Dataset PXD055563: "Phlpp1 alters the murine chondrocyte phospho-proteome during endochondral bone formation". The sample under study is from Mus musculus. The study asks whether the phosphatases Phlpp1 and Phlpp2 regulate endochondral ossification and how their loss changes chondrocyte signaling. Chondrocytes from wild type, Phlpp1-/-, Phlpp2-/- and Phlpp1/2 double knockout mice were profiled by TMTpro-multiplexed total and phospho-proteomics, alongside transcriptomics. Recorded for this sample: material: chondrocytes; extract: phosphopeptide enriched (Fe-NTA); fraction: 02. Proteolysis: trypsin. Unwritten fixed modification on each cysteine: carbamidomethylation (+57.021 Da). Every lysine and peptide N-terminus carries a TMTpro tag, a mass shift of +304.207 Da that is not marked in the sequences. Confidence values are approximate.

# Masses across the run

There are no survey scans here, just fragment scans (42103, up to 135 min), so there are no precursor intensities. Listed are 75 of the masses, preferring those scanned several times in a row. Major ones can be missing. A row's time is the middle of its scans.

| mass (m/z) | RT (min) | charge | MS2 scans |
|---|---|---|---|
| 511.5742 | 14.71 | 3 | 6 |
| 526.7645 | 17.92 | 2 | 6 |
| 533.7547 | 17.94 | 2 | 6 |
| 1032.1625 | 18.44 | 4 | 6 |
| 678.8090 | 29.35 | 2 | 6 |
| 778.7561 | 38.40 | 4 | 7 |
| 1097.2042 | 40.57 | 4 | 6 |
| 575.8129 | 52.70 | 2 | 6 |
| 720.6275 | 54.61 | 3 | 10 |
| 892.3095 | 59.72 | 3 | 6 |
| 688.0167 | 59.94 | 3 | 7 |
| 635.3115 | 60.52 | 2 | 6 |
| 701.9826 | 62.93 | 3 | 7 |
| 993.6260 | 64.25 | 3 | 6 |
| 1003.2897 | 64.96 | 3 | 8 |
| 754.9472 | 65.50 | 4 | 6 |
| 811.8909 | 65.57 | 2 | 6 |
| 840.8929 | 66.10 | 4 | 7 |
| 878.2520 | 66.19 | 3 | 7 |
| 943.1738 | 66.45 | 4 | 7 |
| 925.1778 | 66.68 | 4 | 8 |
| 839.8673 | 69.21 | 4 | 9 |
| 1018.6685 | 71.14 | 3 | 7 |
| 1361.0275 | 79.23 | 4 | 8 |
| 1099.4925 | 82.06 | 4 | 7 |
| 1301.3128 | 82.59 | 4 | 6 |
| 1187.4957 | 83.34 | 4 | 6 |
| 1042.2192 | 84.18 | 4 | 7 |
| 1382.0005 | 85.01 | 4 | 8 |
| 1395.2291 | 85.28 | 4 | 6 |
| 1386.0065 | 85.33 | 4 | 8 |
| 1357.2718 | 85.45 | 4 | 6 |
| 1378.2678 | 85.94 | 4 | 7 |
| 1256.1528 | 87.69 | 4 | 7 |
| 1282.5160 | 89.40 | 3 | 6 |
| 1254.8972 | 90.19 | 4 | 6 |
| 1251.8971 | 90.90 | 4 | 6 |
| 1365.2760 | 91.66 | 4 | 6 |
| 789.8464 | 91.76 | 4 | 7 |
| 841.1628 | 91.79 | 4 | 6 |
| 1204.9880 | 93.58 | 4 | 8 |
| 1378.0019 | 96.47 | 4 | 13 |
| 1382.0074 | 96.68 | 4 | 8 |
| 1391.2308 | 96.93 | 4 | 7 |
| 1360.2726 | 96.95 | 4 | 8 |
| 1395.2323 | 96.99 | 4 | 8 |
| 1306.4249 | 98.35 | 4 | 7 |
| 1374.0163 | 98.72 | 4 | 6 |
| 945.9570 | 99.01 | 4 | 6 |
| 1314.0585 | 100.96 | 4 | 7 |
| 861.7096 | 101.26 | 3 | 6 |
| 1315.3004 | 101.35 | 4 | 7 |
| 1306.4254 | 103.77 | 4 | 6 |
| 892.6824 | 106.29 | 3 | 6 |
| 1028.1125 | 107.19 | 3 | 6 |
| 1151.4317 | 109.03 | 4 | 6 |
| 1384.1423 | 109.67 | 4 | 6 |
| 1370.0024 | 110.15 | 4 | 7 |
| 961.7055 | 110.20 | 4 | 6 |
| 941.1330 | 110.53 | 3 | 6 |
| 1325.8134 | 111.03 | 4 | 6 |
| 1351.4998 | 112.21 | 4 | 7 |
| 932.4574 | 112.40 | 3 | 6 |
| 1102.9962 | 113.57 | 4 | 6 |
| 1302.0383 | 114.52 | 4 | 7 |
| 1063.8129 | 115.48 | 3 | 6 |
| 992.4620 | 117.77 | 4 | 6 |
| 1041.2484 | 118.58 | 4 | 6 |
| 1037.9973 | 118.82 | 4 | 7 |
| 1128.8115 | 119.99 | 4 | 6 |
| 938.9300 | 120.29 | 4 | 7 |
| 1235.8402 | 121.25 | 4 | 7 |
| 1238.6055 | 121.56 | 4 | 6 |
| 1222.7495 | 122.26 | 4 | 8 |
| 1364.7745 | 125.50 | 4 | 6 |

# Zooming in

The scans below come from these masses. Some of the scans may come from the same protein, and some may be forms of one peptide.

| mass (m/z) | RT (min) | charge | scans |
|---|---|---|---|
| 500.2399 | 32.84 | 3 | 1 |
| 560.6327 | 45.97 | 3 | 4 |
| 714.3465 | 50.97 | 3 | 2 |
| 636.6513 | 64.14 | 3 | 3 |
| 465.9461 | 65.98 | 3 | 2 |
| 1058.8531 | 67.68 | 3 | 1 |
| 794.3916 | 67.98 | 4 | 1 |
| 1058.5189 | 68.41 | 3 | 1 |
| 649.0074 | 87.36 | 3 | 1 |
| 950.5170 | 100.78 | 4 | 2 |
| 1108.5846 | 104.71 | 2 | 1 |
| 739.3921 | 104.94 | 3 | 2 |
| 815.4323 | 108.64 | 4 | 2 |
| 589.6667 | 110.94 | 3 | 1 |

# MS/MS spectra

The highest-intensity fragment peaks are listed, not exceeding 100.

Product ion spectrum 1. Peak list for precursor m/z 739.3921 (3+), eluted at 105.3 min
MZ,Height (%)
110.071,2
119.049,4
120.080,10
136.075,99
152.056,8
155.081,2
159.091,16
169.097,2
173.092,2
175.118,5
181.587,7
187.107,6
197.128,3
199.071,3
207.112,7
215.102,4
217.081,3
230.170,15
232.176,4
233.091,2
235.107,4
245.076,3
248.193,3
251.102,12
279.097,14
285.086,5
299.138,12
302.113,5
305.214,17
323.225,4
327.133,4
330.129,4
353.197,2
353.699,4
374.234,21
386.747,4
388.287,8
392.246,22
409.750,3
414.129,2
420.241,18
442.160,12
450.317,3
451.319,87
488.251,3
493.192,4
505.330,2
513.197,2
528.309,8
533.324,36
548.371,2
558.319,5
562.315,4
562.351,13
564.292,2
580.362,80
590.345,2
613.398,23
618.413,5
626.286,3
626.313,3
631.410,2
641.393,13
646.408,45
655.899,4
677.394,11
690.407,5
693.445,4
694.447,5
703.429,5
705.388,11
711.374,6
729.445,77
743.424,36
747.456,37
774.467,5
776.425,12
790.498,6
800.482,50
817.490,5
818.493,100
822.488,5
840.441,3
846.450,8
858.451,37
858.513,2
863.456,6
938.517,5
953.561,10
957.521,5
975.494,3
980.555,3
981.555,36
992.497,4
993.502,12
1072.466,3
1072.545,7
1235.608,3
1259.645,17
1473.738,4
Best candidate: DLLTAYYDVDYEK
Reliability: 99%
Labelled peaks:
  451.32 y1 +K
  580.36 y2 +E
  743.42 y3 +Y
  858.45 y4 +D
  957.52 y5 +V
  1072.55 y6 +D
  1235.61 y7 +Y
  420.24 b1 +D
  533.32 b2 +L
  646.41 b3 +L
  747.46 b4 +T
  818.49 b5 +A
  981.56 b6 +Y
  1259.65 b8 +YD
  1473.74 b10 +VD
  562.35 y2-18
  840.44 y4-18
  729.45 b4-18
  800.48 b5-18
  392.25 a1
  505.33 a2
  618.41 a3
  790.50 a5
  953.56 a6
  155.08 int TA-18
  173.09 int TA
  187.11 int DV-28
  207.11 int AY-28
  215.10 int DV
  235.11 int AY
  251.10 int YD-28
  279.10 int YD
  299.14 int YY-28
  327.13 int YY
  330.13 int DVD
  442.16 int YYD
  493.19 int YDVD
  513.20 int AYYD
  136.08 immonium Y
  305.21 cleaved tag

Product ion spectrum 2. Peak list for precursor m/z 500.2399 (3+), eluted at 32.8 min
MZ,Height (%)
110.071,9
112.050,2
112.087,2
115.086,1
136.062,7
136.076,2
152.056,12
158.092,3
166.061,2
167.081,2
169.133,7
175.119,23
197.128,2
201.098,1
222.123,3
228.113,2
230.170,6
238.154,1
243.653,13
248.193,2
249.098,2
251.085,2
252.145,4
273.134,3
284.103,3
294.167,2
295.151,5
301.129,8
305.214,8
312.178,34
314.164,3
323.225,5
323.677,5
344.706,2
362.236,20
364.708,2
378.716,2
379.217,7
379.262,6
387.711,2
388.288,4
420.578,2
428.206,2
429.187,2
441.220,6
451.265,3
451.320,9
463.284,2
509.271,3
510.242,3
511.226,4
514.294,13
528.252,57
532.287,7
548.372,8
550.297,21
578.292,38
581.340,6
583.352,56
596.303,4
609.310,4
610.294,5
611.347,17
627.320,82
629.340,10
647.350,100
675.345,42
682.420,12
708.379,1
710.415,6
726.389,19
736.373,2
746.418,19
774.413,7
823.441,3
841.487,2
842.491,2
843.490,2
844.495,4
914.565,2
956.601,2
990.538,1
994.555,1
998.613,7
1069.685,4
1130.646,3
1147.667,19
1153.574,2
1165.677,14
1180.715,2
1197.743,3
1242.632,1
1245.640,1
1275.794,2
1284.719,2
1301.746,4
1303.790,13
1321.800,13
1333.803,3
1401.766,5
Best candidate: GM[Oxidation]S[Phospho]PVVSEHR
Reliability: 99%
Labelled peaks:
  175.12 y1 +R
  312.18 y2 +H
  441.22 y3 +E
  528.25 y4 +S
  627.32 y5 +V
  314.16 y5^2+
  726.39 y6 +V
  823.44 y7 +P
  362.24 b1 +G
  509.27 b2 +M[Oxidation]
  158.09 y1-17
  294.17 y2-18
  295.15 y2-17
  510.24 y4-18
  511.23 y4-17
  609.31 y5-18
  610.29 y5-17
  708.38 y6-18
  578.29 b3-98
  675.35 b4-98
  774.41 b5-98
  169.13 int PV-28
  197.13 int PV
  110.07 immonium H
  112.09 immonium R-17
  305.21 cleaved tag

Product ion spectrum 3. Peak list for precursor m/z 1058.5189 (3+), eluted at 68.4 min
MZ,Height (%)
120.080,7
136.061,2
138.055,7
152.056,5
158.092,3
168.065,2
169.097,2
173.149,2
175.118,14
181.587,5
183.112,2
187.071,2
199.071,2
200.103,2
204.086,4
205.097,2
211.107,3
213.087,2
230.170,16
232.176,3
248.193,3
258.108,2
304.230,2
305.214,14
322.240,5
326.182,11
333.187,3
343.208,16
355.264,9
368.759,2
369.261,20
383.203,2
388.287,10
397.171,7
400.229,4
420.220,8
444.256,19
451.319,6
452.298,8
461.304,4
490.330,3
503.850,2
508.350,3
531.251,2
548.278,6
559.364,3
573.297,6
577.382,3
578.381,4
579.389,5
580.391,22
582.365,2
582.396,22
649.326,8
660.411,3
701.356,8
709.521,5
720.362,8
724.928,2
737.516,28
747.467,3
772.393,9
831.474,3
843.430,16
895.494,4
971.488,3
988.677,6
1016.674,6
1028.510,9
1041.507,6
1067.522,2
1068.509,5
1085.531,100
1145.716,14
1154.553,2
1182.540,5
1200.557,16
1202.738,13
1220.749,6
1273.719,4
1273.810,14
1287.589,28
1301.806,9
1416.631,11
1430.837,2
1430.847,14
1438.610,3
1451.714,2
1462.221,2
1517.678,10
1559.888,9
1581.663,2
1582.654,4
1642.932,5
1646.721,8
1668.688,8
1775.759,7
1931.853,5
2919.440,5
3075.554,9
Best candidate: KPSLEGVEET[Phospho]ESNGGQAAQETPAR
Reliability: 50%
Other candidates: KPS[Phospho]LEGVEETESNGGQAAQETPAR, probability 35%; KPSLEGVEETES[Phospho]NGGQAAQETPAR, probability 5%
Labelled peaks under the best match:
  175.12 y1 +R
  343.21 y3 +PA
  444.26 y4 +T
  573.30 y5 +E
  701.36 y6 +Q
  772.39 y7 +A
  843.43 y8 +A
  971.49 y9 +Q
  1028.51 y10 +G
  1085.53 y11 +G
  737.52 b1 +K
  369.26 b1^2+
  461.30 b3^2+ +PS
  582.37 b5^2+ +LE
  1220.75 b6 +G
  660.41 b7^2+ +V
  724.93 b8^2+ +E
  158.09 y1-17
  326.18 y3-17
  1067.52 y11-18
  1068.51 y11-17
  1182.54 y12-17
  452.30 b3-18^2+
  1016.67 b4-18
  1145.72 b5-18
  1202.74 b6-18
  1301.81 b7-18
  1430.85 b8-18
  1559.89 b9-18
  895.49 b11-98^2+
  709.52 a1
  169.10 int PA
  187.07 int EG
  200.10 int QA
  258.11 int QE
  305.21 cleaved tag

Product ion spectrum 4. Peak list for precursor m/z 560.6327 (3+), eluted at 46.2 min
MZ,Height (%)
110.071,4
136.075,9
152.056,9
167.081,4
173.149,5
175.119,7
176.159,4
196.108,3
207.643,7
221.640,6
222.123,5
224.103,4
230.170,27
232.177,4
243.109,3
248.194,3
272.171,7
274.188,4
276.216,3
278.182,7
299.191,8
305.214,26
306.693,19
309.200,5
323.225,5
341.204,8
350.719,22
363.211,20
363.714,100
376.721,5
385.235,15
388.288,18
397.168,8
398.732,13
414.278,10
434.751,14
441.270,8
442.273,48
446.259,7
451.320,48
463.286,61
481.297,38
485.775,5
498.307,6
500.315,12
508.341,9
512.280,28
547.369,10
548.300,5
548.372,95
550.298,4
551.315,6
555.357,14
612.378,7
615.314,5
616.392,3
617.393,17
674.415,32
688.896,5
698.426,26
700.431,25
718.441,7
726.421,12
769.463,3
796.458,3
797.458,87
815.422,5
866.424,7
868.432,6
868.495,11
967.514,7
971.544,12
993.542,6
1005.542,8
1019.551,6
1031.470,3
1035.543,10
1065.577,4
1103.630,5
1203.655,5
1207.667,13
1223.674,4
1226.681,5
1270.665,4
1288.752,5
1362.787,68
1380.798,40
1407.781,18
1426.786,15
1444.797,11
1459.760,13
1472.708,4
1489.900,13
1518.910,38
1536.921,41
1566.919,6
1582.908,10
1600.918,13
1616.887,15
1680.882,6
Best candidate: unidentified

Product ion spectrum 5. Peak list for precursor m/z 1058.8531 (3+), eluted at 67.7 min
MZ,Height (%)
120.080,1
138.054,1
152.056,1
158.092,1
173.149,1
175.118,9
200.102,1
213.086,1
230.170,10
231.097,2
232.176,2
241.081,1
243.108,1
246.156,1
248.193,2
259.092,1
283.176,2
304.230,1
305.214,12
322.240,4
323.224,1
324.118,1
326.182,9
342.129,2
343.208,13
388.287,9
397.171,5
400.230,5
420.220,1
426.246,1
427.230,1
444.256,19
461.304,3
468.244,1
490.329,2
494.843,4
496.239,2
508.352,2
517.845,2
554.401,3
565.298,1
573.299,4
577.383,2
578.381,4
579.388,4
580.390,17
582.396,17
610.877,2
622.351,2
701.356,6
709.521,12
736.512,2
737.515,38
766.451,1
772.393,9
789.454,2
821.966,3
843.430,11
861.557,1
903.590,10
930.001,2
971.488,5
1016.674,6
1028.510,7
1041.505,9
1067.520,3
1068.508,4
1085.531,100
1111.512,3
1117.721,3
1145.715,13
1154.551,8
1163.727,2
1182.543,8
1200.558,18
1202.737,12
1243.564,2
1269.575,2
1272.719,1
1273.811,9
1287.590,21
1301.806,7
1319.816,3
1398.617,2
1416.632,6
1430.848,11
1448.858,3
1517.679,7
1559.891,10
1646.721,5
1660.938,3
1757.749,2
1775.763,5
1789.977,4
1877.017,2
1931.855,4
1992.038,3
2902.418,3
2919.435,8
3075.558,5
Best candidate: KPSLEGVEET[Phospho]ESN[Deamidated]GGQAAQETPAR
Reliability: 90%
Labelled peaks:
  175.12 y1 +R
  246.16 y2 +A
  343.21 y3 +P
  444.26 y4 +T
  573.30 y5 +E
  701.36 y6 +Q
  772.39 y7 +A
  843.43 y8 +A
  971.49 y9 +Q
  1028.51 y10 +G
  1085.53 y11 +G
  1200.56 y12 +N[Deamidated]
  1287.59 y13 +S
  1416.63 y14 +E
  737.52 b1 +K
  461.30 b3^2+ +PS
  517.85 b4^2+ +L
  1163.73 b5 +E
  610.88 b6^2+ +G
  1319.82 b7 +V
  1448.86 b8 +E
  789.45 b9^2+ +E
  158.09 y1-17
  326.18 y3-17
  426.25 y4-18
  427.23 y4-17
  1067.52 y11-18
  1068.51 y11-17
  1182.54 y12-18
  1269.58 y13-18
  1398.62 y14-18
  1757.75 y17-98
  903.59 b3-18
  1016.67 b4-18
  1145.72 b5-18
  1202.74 b6-18
  1301.81 b7-18
  1430.85 b8-18
  1559.89 b9-18
  1660.94 b10-98
  1789.98 b11-98
  1877.02 b12-98
  1992.04 b13-98
  709.52 a1
  200.10 int QA
  213.09 int ET-18
  231.10 int ET
  241.08 int EE-18
  243.11 int GGQ
  259.09 int EE
  305.21 cleaved tag

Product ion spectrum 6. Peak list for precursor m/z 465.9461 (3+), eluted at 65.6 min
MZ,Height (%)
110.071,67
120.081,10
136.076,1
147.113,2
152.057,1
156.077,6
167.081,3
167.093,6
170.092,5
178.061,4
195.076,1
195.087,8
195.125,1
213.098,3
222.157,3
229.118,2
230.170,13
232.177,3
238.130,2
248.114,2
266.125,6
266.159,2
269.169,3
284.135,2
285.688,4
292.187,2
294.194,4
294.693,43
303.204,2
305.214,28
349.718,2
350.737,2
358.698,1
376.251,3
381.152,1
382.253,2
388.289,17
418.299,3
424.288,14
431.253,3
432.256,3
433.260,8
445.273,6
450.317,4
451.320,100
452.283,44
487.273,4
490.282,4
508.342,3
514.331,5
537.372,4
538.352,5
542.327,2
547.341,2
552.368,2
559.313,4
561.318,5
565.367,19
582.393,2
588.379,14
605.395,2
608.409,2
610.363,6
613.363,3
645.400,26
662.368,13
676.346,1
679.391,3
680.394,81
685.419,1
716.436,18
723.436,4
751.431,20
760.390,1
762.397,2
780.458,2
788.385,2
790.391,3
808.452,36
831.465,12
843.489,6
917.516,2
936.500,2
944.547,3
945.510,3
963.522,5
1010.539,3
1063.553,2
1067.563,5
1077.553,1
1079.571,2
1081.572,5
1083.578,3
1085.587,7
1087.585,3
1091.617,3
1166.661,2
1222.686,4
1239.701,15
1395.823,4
Best candidate: FLDAGHK
Reliability: 99%
Labelled peaks:
  451.32 y1 +K
  588.38 y2 +H
  294.69 y2^2+
  645.40 y3 +G
  716.44 y4 +A
  831.47 y5 +D
  944.55 y6 +L
  452.28 b1 +F
  565.37 b2 +L
  680.39 b3 +D
  751.43 b4 +A
  808.45 b5 +G
  945.51 b6 +H
  424.29 a1
  537.37 a2
  723.44 a4
  780.46 a5
  917.52 a6
  1395.82 parent
  167.09 int GH-28
  195.09 int GH
  229.12 int LD
  266.13 int AGH
  381.15 int DAGH
  110.07 immonium H
  120.08 immonium F
  305.21 cleaved tag

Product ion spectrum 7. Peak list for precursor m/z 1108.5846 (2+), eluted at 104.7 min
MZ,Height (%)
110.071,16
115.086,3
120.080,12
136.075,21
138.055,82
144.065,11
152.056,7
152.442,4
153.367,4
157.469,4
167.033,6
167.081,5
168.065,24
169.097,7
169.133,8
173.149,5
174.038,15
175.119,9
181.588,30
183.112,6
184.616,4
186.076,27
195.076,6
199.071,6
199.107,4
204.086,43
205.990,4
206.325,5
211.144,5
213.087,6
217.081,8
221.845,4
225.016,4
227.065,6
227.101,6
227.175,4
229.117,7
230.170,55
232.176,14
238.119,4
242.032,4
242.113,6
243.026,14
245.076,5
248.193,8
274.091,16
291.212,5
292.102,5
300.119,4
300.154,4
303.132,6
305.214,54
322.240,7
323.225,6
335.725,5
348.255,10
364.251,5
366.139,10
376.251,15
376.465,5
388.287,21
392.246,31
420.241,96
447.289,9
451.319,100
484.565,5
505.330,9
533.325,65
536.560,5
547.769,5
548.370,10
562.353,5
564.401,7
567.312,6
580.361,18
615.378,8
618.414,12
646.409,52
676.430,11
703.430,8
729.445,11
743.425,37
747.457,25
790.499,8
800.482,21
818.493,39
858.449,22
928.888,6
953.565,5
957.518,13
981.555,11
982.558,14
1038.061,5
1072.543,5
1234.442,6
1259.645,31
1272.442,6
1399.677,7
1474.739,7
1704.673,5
The same neutral mass as scan 1, at another charge. The peaks in common include scan 1's b6, b8, y1, y2, y3, y4, y5 and y6.
Best candidate: DLLTAYYDVDYEK
Reliability: 99%
Labelled peaks:
  451.32 y1 +K
  580.36 y2 +E
  743.43 y3 +Y
  858.45 y4 +D
  957.52 y5 +V
  1072.54 y6 +D
  420.24 b1 +D
  533.33 b2 +L
  646.41 b3 +L
  747.46 b4 +T
  818.49 b5 +A
  981.56 b6 +Y
  1259.65 b8 +YD
  562.35 y2-18
  729.45 b4-18
  800.48 b5-18
  392.25 a1
  505.33 a2
  618.41 a3
  790.50 a5
  953.57 a6
  227.18 int LL
  136.08 immonium Y
  305.21 cleaved tag

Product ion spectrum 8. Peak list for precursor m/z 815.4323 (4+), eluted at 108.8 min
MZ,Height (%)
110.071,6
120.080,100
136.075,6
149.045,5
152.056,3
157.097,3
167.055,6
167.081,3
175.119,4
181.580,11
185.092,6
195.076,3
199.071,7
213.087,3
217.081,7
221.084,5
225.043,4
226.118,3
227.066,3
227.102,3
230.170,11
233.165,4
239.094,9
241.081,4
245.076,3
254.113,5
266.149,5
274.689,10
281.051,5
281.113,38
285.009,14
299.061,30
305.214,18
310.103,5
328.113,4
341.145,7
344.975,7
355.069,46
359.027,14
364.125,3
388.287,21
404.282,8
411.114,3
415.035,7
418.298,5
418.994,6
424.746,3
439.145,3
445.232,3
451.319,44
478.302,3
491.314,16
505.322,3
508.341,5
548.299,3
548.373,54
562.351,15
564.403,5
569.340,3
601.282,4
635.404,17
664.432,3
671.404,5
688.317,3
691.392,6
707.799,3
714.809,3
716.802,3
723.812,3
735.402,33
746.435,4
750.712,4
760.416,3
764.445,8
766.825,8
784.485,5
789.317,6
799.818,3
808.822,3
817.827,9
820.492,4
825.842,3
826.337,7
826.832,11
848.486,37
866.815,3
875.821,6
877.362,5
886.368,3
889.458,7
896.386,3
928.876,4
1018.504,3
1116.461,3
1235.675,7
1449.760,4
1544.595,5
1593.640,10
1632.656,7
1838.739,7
Best candidate: VSPM[Oxidation]LPSSSLEVS[Phospho]PVLPSSSLESPK
Reliability: 40%
Other candidates: VSPM[Oxidation]LPS[Phospho]SSLEVSPVLPSSSLESPK, probability 20%; VSPM[Oxidation]LPSS[Phospho]SLEVSPVLPSSSLESPK, probability 15%; VSPM[Oxidation]LPSSS[Phospho]LEVSPVLPSSSLESPK, probability 15%
Labelled peaks under the best match:
  451.32 y1 +K
  548.37 y2 +P
  274.69 y2^2+
  635.40 y3 +S
  764.45 y4 +E
  1235.68 y9
  404.28 b1 +V
  491.31 b2 +S
  735.40 b4 +PM[Oxidation]
  848.49 b5 +L
  746.44 y4-18
  671.40 b4-64
  784.49 b5-64
  820.49 a5
  364.13 int VS[Phospho]P
  601.28 int PSSSLE
  305.21 cleaved tag

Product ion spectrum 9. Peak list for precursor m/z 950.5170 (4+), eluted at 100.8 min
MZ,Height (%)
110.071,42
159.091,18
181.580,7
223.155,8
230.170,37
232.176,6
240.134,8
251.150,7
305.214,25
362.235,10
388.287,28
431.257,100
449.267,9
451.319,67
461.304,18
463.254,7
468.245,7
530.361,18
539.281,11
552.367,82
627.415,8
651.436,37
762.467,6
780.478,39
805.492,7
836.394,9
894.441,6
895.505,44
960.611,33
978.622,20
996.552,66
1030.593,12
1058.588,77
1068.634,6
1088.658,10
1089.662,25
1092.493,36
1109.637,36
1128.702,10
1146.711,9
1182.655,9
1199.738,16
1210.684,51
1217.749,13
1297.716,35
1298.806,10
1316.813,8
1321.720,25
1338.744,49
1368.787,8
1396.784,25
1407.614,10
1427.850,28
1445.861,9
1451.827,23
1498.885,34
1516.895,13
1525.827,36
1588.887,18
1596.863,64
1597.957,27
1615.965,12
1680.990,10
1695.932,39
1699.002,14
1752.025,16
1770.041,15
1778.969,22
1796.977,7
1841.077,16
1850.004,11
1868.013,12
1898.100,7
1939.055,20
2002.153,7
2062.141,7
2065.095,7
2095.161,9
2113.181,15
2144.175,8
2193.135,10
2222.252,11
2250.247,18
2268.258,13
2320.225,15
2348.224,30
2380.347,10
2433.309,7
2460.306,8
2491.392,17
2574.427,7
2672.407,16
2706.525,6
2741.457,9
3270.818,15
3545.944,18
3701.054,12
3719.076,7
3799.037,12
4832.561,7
Best candidate: GS[Phospho]PKPAAVEAVTAAGSQHIQTLTDEVTK
Reliability: 99%
Labelled peaks:
  451.32 y1 +K
  552.37 y2 +T
  651.44 y3 +V
  780.48 y4 +E
  895.51 y5 +D
  996.55 y6 +T
  1109.64 y7 +L
  1210.68 y8 +T
  1338.74 y9 +Q
  1451.83 y10 +I
  1588.89 y11 +H
  2741.46 y24
  3270.82 y26 +PK
  362.24 b1 +G
  1058.59 b4 +S[Phospho]PK
  1297.72 b7 +PAA
  1396.78 b8 +V
  1525.83 b9 +E
  1596.86 b10 +A
  1695.93 b11 +V
  1796.98 b12 +T
  1868.01 b13 +A
  1939.06 b14 +A
  2348.22 b18
  762.47 y4-18
  1321.72 y9-17
  431.26 b2-98
  960.61 b4-98
  1128.70 b6-98
  1199.74 b7-98
  1298.81 b8-98
  1427.85 b9-98
  1498.89 b10-98
  1597.96 b11-98
  1699.00 b12-98
  1778.97 b12-18
  1770.04 b13-98
  1850.00 b13-18
  1841.08 b14-98
  1898.10 b15-98
  2065.10 b16-18
  2113.18 b17-98
  2250.25 b18-98
  2491.39 b20-98
  2672.41 b21-18
  1030.59 a4
  1368.79 a8
  2320.23 a18
  3799.04 parent
  223.16 int HI-28
  240.13 int PAA
  251.15 int HI
  468.25 int PAAVE
  530.36 int PK
  539.28 int PAAVEA
  627.42 int PKP
  110.07 immonium H
  305.21 cleaved tag

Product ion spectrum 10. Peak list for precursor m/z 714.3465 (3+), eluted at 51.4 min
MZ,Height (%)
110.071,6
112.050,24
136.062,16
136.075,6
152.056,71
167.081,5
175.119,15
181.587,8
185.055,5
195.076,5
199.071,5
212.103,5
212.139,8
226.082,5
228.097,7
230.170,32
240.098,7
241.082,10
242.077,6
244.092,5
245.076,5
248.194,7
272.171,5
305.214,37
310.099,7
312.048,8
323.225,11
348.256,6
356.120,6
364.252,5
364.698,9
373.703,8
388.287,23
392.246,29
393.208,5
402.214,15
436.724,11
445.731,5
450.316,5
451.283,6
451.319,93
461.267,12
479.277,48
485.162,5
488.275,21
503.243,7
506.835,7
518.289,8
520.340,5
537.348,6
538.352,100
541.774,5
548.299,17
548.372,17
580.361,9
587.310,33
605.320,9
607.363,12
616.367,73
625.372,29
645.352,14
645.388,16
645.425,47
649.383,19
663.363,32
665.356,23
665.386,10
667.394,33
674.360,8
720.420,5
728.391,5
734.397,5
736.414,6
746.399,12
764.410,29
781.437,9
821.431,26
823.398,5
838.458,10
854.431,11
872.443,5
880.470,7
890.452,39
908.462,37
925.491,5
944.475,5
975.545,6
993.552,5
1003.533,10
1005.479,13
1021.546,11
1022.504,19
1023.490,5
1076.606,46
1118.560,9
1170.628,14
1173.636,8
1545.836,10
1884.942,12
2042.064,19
Best candidate: SSPST[Phospho]GSLDSGNESK
Reliability: 55%
Other candidates: SSPSTGSLDS[Phospho]GNESK, probability 20%; SSPSTGS[Phospho]LDSGNESK, probability 15%; SSPS[Phospho]TGSLDSGNESK, probability 5%
Labelled peaks under the best match:
  451.32 y1 +K
  538.35 y2 +S
  667.39 y3 +E
  781.44 y4 +N
  838.46 y5 +G
  925.49 y6 +S
  392.25 b1 +S
  479.28 b2 +S
  663.36 b4 +PS
  520.34 y2-18
  649.38 y3-18
  764.41 y4-17
  821.43 y5-17
  908.46 y6-17
  1022.50 y7-18
  1023.49 y7-17
  461.27 b2-18
  645.35 b4-18
  746.40 b5-98
  890.45 b7-98
  1003.53 b8-98
  1118.56 b9-98
  364.25 a1
  451.28 a2
  305.21 cleaved tag

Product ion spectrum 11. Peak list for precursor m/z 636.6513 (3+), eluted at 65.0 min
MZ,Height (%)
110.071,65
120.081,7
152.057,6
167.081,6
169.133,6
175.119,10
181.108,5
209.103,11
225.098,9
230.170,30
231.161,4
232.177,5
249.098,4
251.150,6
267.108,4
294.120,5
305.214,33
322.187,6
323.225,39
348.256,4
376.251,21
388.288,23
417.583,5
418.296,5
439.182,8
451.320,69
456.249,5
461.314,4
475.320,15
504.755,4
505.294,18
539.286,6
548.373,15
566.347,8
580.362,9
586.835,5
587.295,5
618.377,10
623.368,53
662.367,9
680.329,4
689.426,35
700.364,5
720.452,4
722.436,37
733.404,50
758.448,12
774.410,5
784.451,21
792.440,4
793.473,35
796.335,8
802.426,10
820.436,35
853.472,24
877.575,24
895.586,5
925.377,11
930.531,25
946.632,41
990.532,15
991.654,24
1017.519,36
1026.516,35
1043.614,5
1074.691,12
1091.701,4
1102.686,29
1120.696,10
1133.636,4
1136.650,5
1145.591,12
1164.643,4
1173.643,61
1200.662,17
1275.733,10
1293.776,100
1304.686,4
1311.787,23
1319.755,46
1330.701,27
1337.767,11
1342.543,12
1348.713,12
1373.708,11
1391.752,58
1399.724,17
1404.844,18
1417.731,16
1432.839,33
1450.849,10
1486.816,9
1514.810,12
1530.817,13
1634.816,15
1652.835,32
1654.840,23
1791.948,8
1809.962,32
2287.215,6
Best candidate: AEIDSHS[Phospho]FGEK
Reliability: 99%
Labelled peaks:
  451.32 y1 +K
  580.36 y2 +E
  784.45 y4 +FG
  376.25 b1 +A
  505.29 b2 +E
  618.38 b3 +I
  733.40 b4 +D
  820.44 b5 +S
  853.47 y5-98
  990.53 y6-98
  539.29 y7-98^2+
  802.43 b5-18
  1026.52 b7-98
  587.30 b8-98^2+
  680.33 b10-98^2+
  348.26 a1
  792.44 a5
  110.07 immonium H
  120.08 immonium F
  305.21 cleaved tag

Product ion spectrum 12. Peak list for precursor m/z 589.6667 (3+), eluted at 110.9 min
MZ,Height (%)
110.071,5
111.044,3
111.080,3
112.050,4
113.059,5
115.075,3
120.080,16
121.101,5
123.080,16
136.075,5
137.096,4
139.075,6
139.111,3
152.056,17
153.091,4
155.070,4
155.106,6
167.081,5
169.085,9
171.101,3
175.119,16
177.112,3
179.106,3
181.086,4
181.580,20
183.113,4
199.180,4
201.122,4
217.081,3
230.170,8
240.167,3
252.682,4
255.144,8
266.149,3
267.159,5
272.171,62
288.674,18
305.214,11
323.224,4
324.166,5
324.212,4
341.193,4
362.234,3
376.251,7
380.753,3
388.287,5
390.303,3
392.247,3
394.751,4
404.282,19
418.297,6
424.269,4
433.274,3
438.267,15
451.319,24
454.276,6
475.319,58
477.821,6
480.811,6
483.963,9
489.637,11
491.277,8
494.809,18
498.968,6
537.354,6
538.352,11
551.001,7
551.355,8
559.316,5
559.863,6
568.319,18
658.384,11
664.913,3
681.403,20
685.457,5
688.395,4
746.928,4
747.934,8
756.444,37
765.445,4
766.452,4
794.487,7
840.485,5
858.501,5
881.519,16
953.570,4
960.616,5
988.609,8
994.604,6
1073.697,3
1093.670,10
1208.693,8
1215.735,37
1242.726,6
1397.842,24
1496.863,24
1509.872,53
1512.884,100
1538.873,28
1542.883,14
Best candidate: RDVLSLLNLS[Phospho]PR
Reliability: 99%
Labelled peaks:
  175.12 y1 +R
  272.17 y2 +P
  288.67 b2^2+ +RD
  394.75 b4^2+ +VL
  438.27 b5^2+ +S
  988.61 b6 +L
  494.81 b6^2+
  551.36 b7^2+ +L
  1215.74 b8 +N
  664.91 b9^2+ +L
  255.14 y2-17
  341.19 y3-98
  171.10 y3-98^2+
  454.28 y4-98
  568.32 y5-98
  681.40 y6-98
  794.49 y7-98
  881.52 y8-98
  994.60 y9-98
  1093.67 y10-98
  1208.69 y11-98
  559.32 b2-17
  658.38 b3-17
  858.50 b5-17
  1397.84 b10-98
  960.62 a6
  305.21 cleaved tag

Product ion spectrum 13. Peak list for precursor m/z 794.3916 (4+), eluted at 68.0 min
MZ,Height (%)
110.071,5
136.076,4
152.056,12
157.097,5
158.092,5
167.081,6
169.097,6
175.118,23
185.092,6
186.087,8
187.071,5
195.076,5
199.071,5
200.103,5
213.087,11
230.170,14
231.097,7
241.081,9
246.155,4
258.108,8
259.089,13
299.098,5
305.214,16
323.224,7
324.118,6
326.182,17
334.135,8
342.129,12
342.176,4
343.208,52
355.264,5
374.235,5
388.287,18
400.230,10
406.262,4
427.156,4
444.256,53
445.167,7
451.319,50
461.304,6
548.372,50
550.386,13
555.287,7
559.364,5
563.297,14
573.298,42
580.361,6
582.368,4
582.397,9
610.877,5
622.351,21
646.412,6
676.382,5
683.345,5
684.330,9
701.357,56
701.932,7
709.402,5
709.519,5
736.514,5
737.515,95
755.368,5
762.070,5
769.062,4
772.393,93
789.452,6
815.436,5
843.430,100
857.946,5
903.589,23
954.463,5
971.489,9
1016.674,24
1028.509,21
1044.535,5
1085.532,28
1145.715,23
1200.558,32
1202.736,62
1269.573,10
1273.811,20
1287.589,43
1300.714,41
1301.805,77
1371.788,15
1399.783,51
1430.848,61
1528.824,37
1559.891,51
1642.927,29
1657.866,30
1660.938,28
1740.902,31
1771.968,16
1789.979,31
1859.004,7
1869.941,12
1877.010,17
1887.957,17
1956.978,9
Same neutral mass as scan 5, at another charge and at about the same time. A modification may sit on another residue here, which would move the fragments between the two sites. Recurring here: scan 5's y6, y7, y8, y9, y10, y11, y12 and y13.
Best candidate: KPS[Phospho]LEGVEETESN[Deamidated]GGQAAQETPAR
Reliability: 90%
Labelled peaks:
  175.12 y1 +R
  246.16 y2 +A
  343.21 y3 +P
  444.26 y4 +T
  573.30 y5 +E
  701.36 y6 +Q
  772.39 y7 +A
  843.43 y8 +A
  971.49 y9 +Q
  1028.51 y10 +G
  1085.53 y11 +G
  1200.56 y12 +N[Deamidated]
  1287.59 y13 +S
  737.52 b1 +K
  622.35 b5^2+
  1300.71 b6 +G
  1399.78 b7 +V
  1528.82 b8 +E
  1657.87 b9 +E
  1887.96 b11 +TE
  158.09 y1-17
  326.18 y3-17
  555.29 y5-18
  683.35 y6-18
  684.33 y6-17
  342.18 y6-18^2+
  755.37 y7-17
  954.46 y9-17
  1269.57 y13-18
  903.59 b3-98
  1016.67 b4-98
  1145.72 b5-98
  1202.74 b6-98
  1301.81 b7-98
  1430.85 b8-98
  1559.89 b9-98
  1660.94 b10-98
  1740.90 b10-18
  1789.98 b11-98
  1869.94 b11-18
  1877.01 b12-98
  1956.98 b12-18
  709.52 a1
  1371.79 a7
  157.10 int GV
  169.10 int PA
  186.09 int GQ
  187.07 int EG
  200.10 int QA
  213.09 int ET-18
  231.10 int ET
  258.11 int QE
  305.21 cleaved tag

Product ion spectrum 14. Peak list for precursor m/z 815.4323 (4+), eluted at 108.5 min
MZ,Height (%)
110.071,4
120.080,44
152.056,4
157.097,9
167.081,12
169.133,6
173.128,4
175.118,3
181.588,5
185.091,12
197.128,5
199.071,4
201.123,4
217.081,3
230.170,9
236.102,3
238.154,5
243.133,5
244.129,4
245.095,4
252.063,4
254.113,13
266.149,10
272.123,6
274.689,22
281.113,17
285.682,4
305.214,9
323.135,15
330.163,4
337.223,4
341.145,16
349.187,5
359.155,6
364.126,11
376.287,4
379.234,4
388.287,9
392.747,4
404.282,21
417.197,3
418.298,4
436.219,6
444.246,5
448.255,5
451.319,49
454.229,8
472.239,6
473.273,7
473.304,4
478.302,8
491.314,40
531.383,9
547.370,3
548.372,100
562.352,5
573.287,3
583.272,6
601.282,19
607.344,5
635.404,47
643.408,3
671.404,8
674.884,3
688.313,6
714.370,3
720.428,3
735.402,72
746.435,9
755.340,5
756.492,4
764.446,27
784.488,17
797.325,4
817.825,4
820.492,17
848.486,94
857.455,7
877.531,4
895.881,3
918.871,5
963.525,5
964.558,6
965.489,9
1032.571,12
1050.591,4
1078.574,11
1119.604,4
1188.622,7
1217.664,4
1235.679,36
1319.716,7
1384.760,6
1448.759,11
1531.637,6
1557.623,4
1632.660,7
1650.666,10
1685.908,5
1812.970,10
Best candidate: VSPM[Oxidation]LPSSSLEVS[Phospho]PVLPSSSLESPK
Reliability: 98%
Labelled peaks:
  451.32 y1 +K
  548.37 y2 +P
  274.69 y2^2+
  635.40 y3 +S
  764.45 y4 +E
  877.53 y5 +L
  964.56 y6 +S
  1235.68 y9 +PSS
  674.88 y10^2+ +L
  404.28 b1 +V
  491.31 b2 +S
  735.40 b4 +PM[Oxidation]
  848.49 b5 +L
  1032.57 b7 +PS
  1119.60 b8 +S
  1319.72 b10 +SL
  1448.76 b11 +E
  746.44 y4-18
  1217.66 y9-18
  473.30 b2-18
  671.40 b4-64
  784.49 b5-64
  1188.62 b9-18
  1384.76 b11-64
  1812.97 b15-98
  376.29 a1
  820.49 a5
  157.10 int SP-28
  167.08 int SP-18
  169.13 int PV-28
  173.13 int SL-28
  185.09 int SP
  197.13 int PV
  199.07 int ES-18
  201.12 int SL
  217.08 int ES
  243.13 int LE
  245.10 int PM[Oxidation]
  254.11 int PSS-18
  272.12 int PSS
  330.16 int SLE
  359.16 int PSSS
  364.13 int VS[Phospho]P
  417.20 int SSLE
  472.24 int PSSSL
  601.28 int PSSSLE
  305.21 cleaved tag

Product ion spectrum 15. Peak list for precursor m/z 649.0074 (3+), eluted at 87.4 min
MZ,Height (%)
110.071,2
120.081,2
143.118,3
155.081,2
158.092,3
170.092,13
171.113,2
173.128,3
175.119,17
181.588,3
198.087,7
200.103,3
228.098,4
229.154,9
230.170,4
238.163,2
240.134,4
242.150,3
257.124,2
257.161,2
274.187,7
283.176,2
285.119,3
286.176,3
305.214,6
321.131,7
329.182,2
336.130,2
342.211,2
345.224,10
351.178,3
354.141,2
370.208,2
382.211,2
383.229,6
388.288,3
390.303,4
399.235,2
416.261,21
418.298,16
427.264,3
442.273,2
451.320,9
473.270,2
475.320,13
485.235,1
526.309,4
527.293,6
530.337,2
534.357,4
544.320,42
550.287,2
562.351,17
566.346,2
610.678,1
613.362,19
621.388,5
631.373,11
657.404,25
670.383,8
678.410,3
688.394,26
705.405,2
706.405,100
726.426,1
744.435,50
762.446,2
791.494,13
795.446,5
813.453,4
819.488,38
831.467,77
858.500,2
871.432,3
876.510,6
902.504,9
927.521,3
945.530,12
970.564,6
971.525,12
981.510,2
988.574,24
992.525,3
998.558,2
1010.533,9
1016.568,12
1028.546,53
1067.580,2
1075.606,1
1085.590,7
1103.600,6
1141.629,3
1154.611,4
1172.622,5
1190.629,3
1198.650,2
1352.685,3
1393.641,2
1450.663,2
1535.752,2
Best candidate: LGSSGLGS[Phospho]ASSIQAAVR
Reliability: 99%
Labelled peaks:
  175.12 y1 +R
  274.19 y2 +V
  345.22 y3 +A
  416.26 y4 +A
  544.32 y5 +Q
  657.40 y6 +I
  744.44 y7 +S
  831.47 y8 +S
  902.50 y9 +A
  418.30 b1 +L
  475.32 b2 +G
  562.35 b3 +S
  706.41 b5 +SG
  819.49 b6 +L
  876.51 b7 +G
  158.09 y1-17
  257.16 y2-17
  399.24 y4-17
  527.29 y5-17
  726.43 y7-18
  813.45 y8-18
  971.53 y10-98
  1028.55 y11-98
  1141.63 y12-98
  1198.65 y13-98
  631.37 b4-18
  688.39 b5-18
  858.50 b7-18
  945.53 b8-98
  1016.57 b9-98
  1103.60 b10-98
  1190.63 b11-98
  390.30 a1
  534.36 a3
  678.41 a5
  791.49 a6
  143.12 int GL-28
  171.11 int GL
  200.10 int QA
  242.15 int IQ
  329.18 int SIQ
  370.21 int QAAV
  305.21 cleaved tag

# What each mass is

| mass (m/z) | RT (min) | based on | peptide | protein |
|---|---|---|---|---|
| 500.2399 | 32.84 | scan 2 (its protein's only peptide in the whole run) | GM[Oxidation]S[Phospho]PVVSEHR | Atxn2 (rests on one peptide) |
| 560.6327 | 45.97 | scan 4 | not assigned | - |
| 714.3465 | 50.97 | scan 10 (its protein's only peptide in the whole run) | SSPST[Phospho]GSLDSGNESK (site uncertain) | Acap2 (rests on one peptide) |
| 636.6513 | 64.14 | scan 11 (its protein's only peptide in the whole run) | AEIDSHS[Phospho]FGEK | Bnip3 (rests on one peptide) |
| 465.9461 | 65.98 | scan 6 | FLDAGHK | Pdia3 |
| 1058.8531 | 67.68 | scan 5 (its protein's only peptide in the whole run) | KPSLEGVEET[Phospho]ESN[Deamidated]GGQAAQETPAR | Myo9b (rests on one peptide) |
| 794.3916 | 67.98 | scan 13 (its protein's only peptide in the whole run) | KPS[Phospho]LEGVEETESN[Deamidated]GGQAAQETPAR | Myo9b (rests on one peptide) |
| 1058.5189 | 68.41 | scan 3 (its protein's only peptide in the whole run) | KPSLEGVEET[Phospho]ESNGGQAAQETPAR (site uncertain) | Myo9b (rests on one peptide) |
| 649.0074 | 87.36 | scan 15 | LGSSGLGS[Phospho]ASSIQAAVR | Huwe1 |
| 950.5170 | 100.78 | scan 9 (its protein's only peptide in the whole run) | GS[Phospho]PKPAAVEAVTAAGSQHIQTLTDEVTK | Mars1 (rests on one peptide) |
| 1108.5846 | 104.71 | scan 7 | DLLTAYYDVDYEK | Pdia3 |
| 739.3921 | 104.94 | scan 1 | DLLTAYYDVDYEK | Pdia3 |
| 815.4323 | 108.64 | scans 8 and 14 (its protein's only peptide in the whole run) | VSPM[Oxidation]LPSSSLEVS[Phospho]PVLPSSSLESPK | Myo9b (rests on one peptide) |
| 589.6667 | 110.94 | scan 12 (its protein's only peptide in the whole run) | RDVLSLLNLS[Phospho]PR | Ttc28 (rests on one peptide) |

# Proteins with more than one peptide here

- Scans 1, 6 and 7: 2 peptides of Protein disulfide-isomerase A3 (Pdia3, P27773). These scans cover residues 259-271 and 290-296 of its 505 residues.
- Scans 3, 5, 8, 13 and 14: 2 peptides of Myosin IXb (Myo9b, E9PZW8). These scans cover residues 1234-1258 and 1407-1430 of its 2128 residues.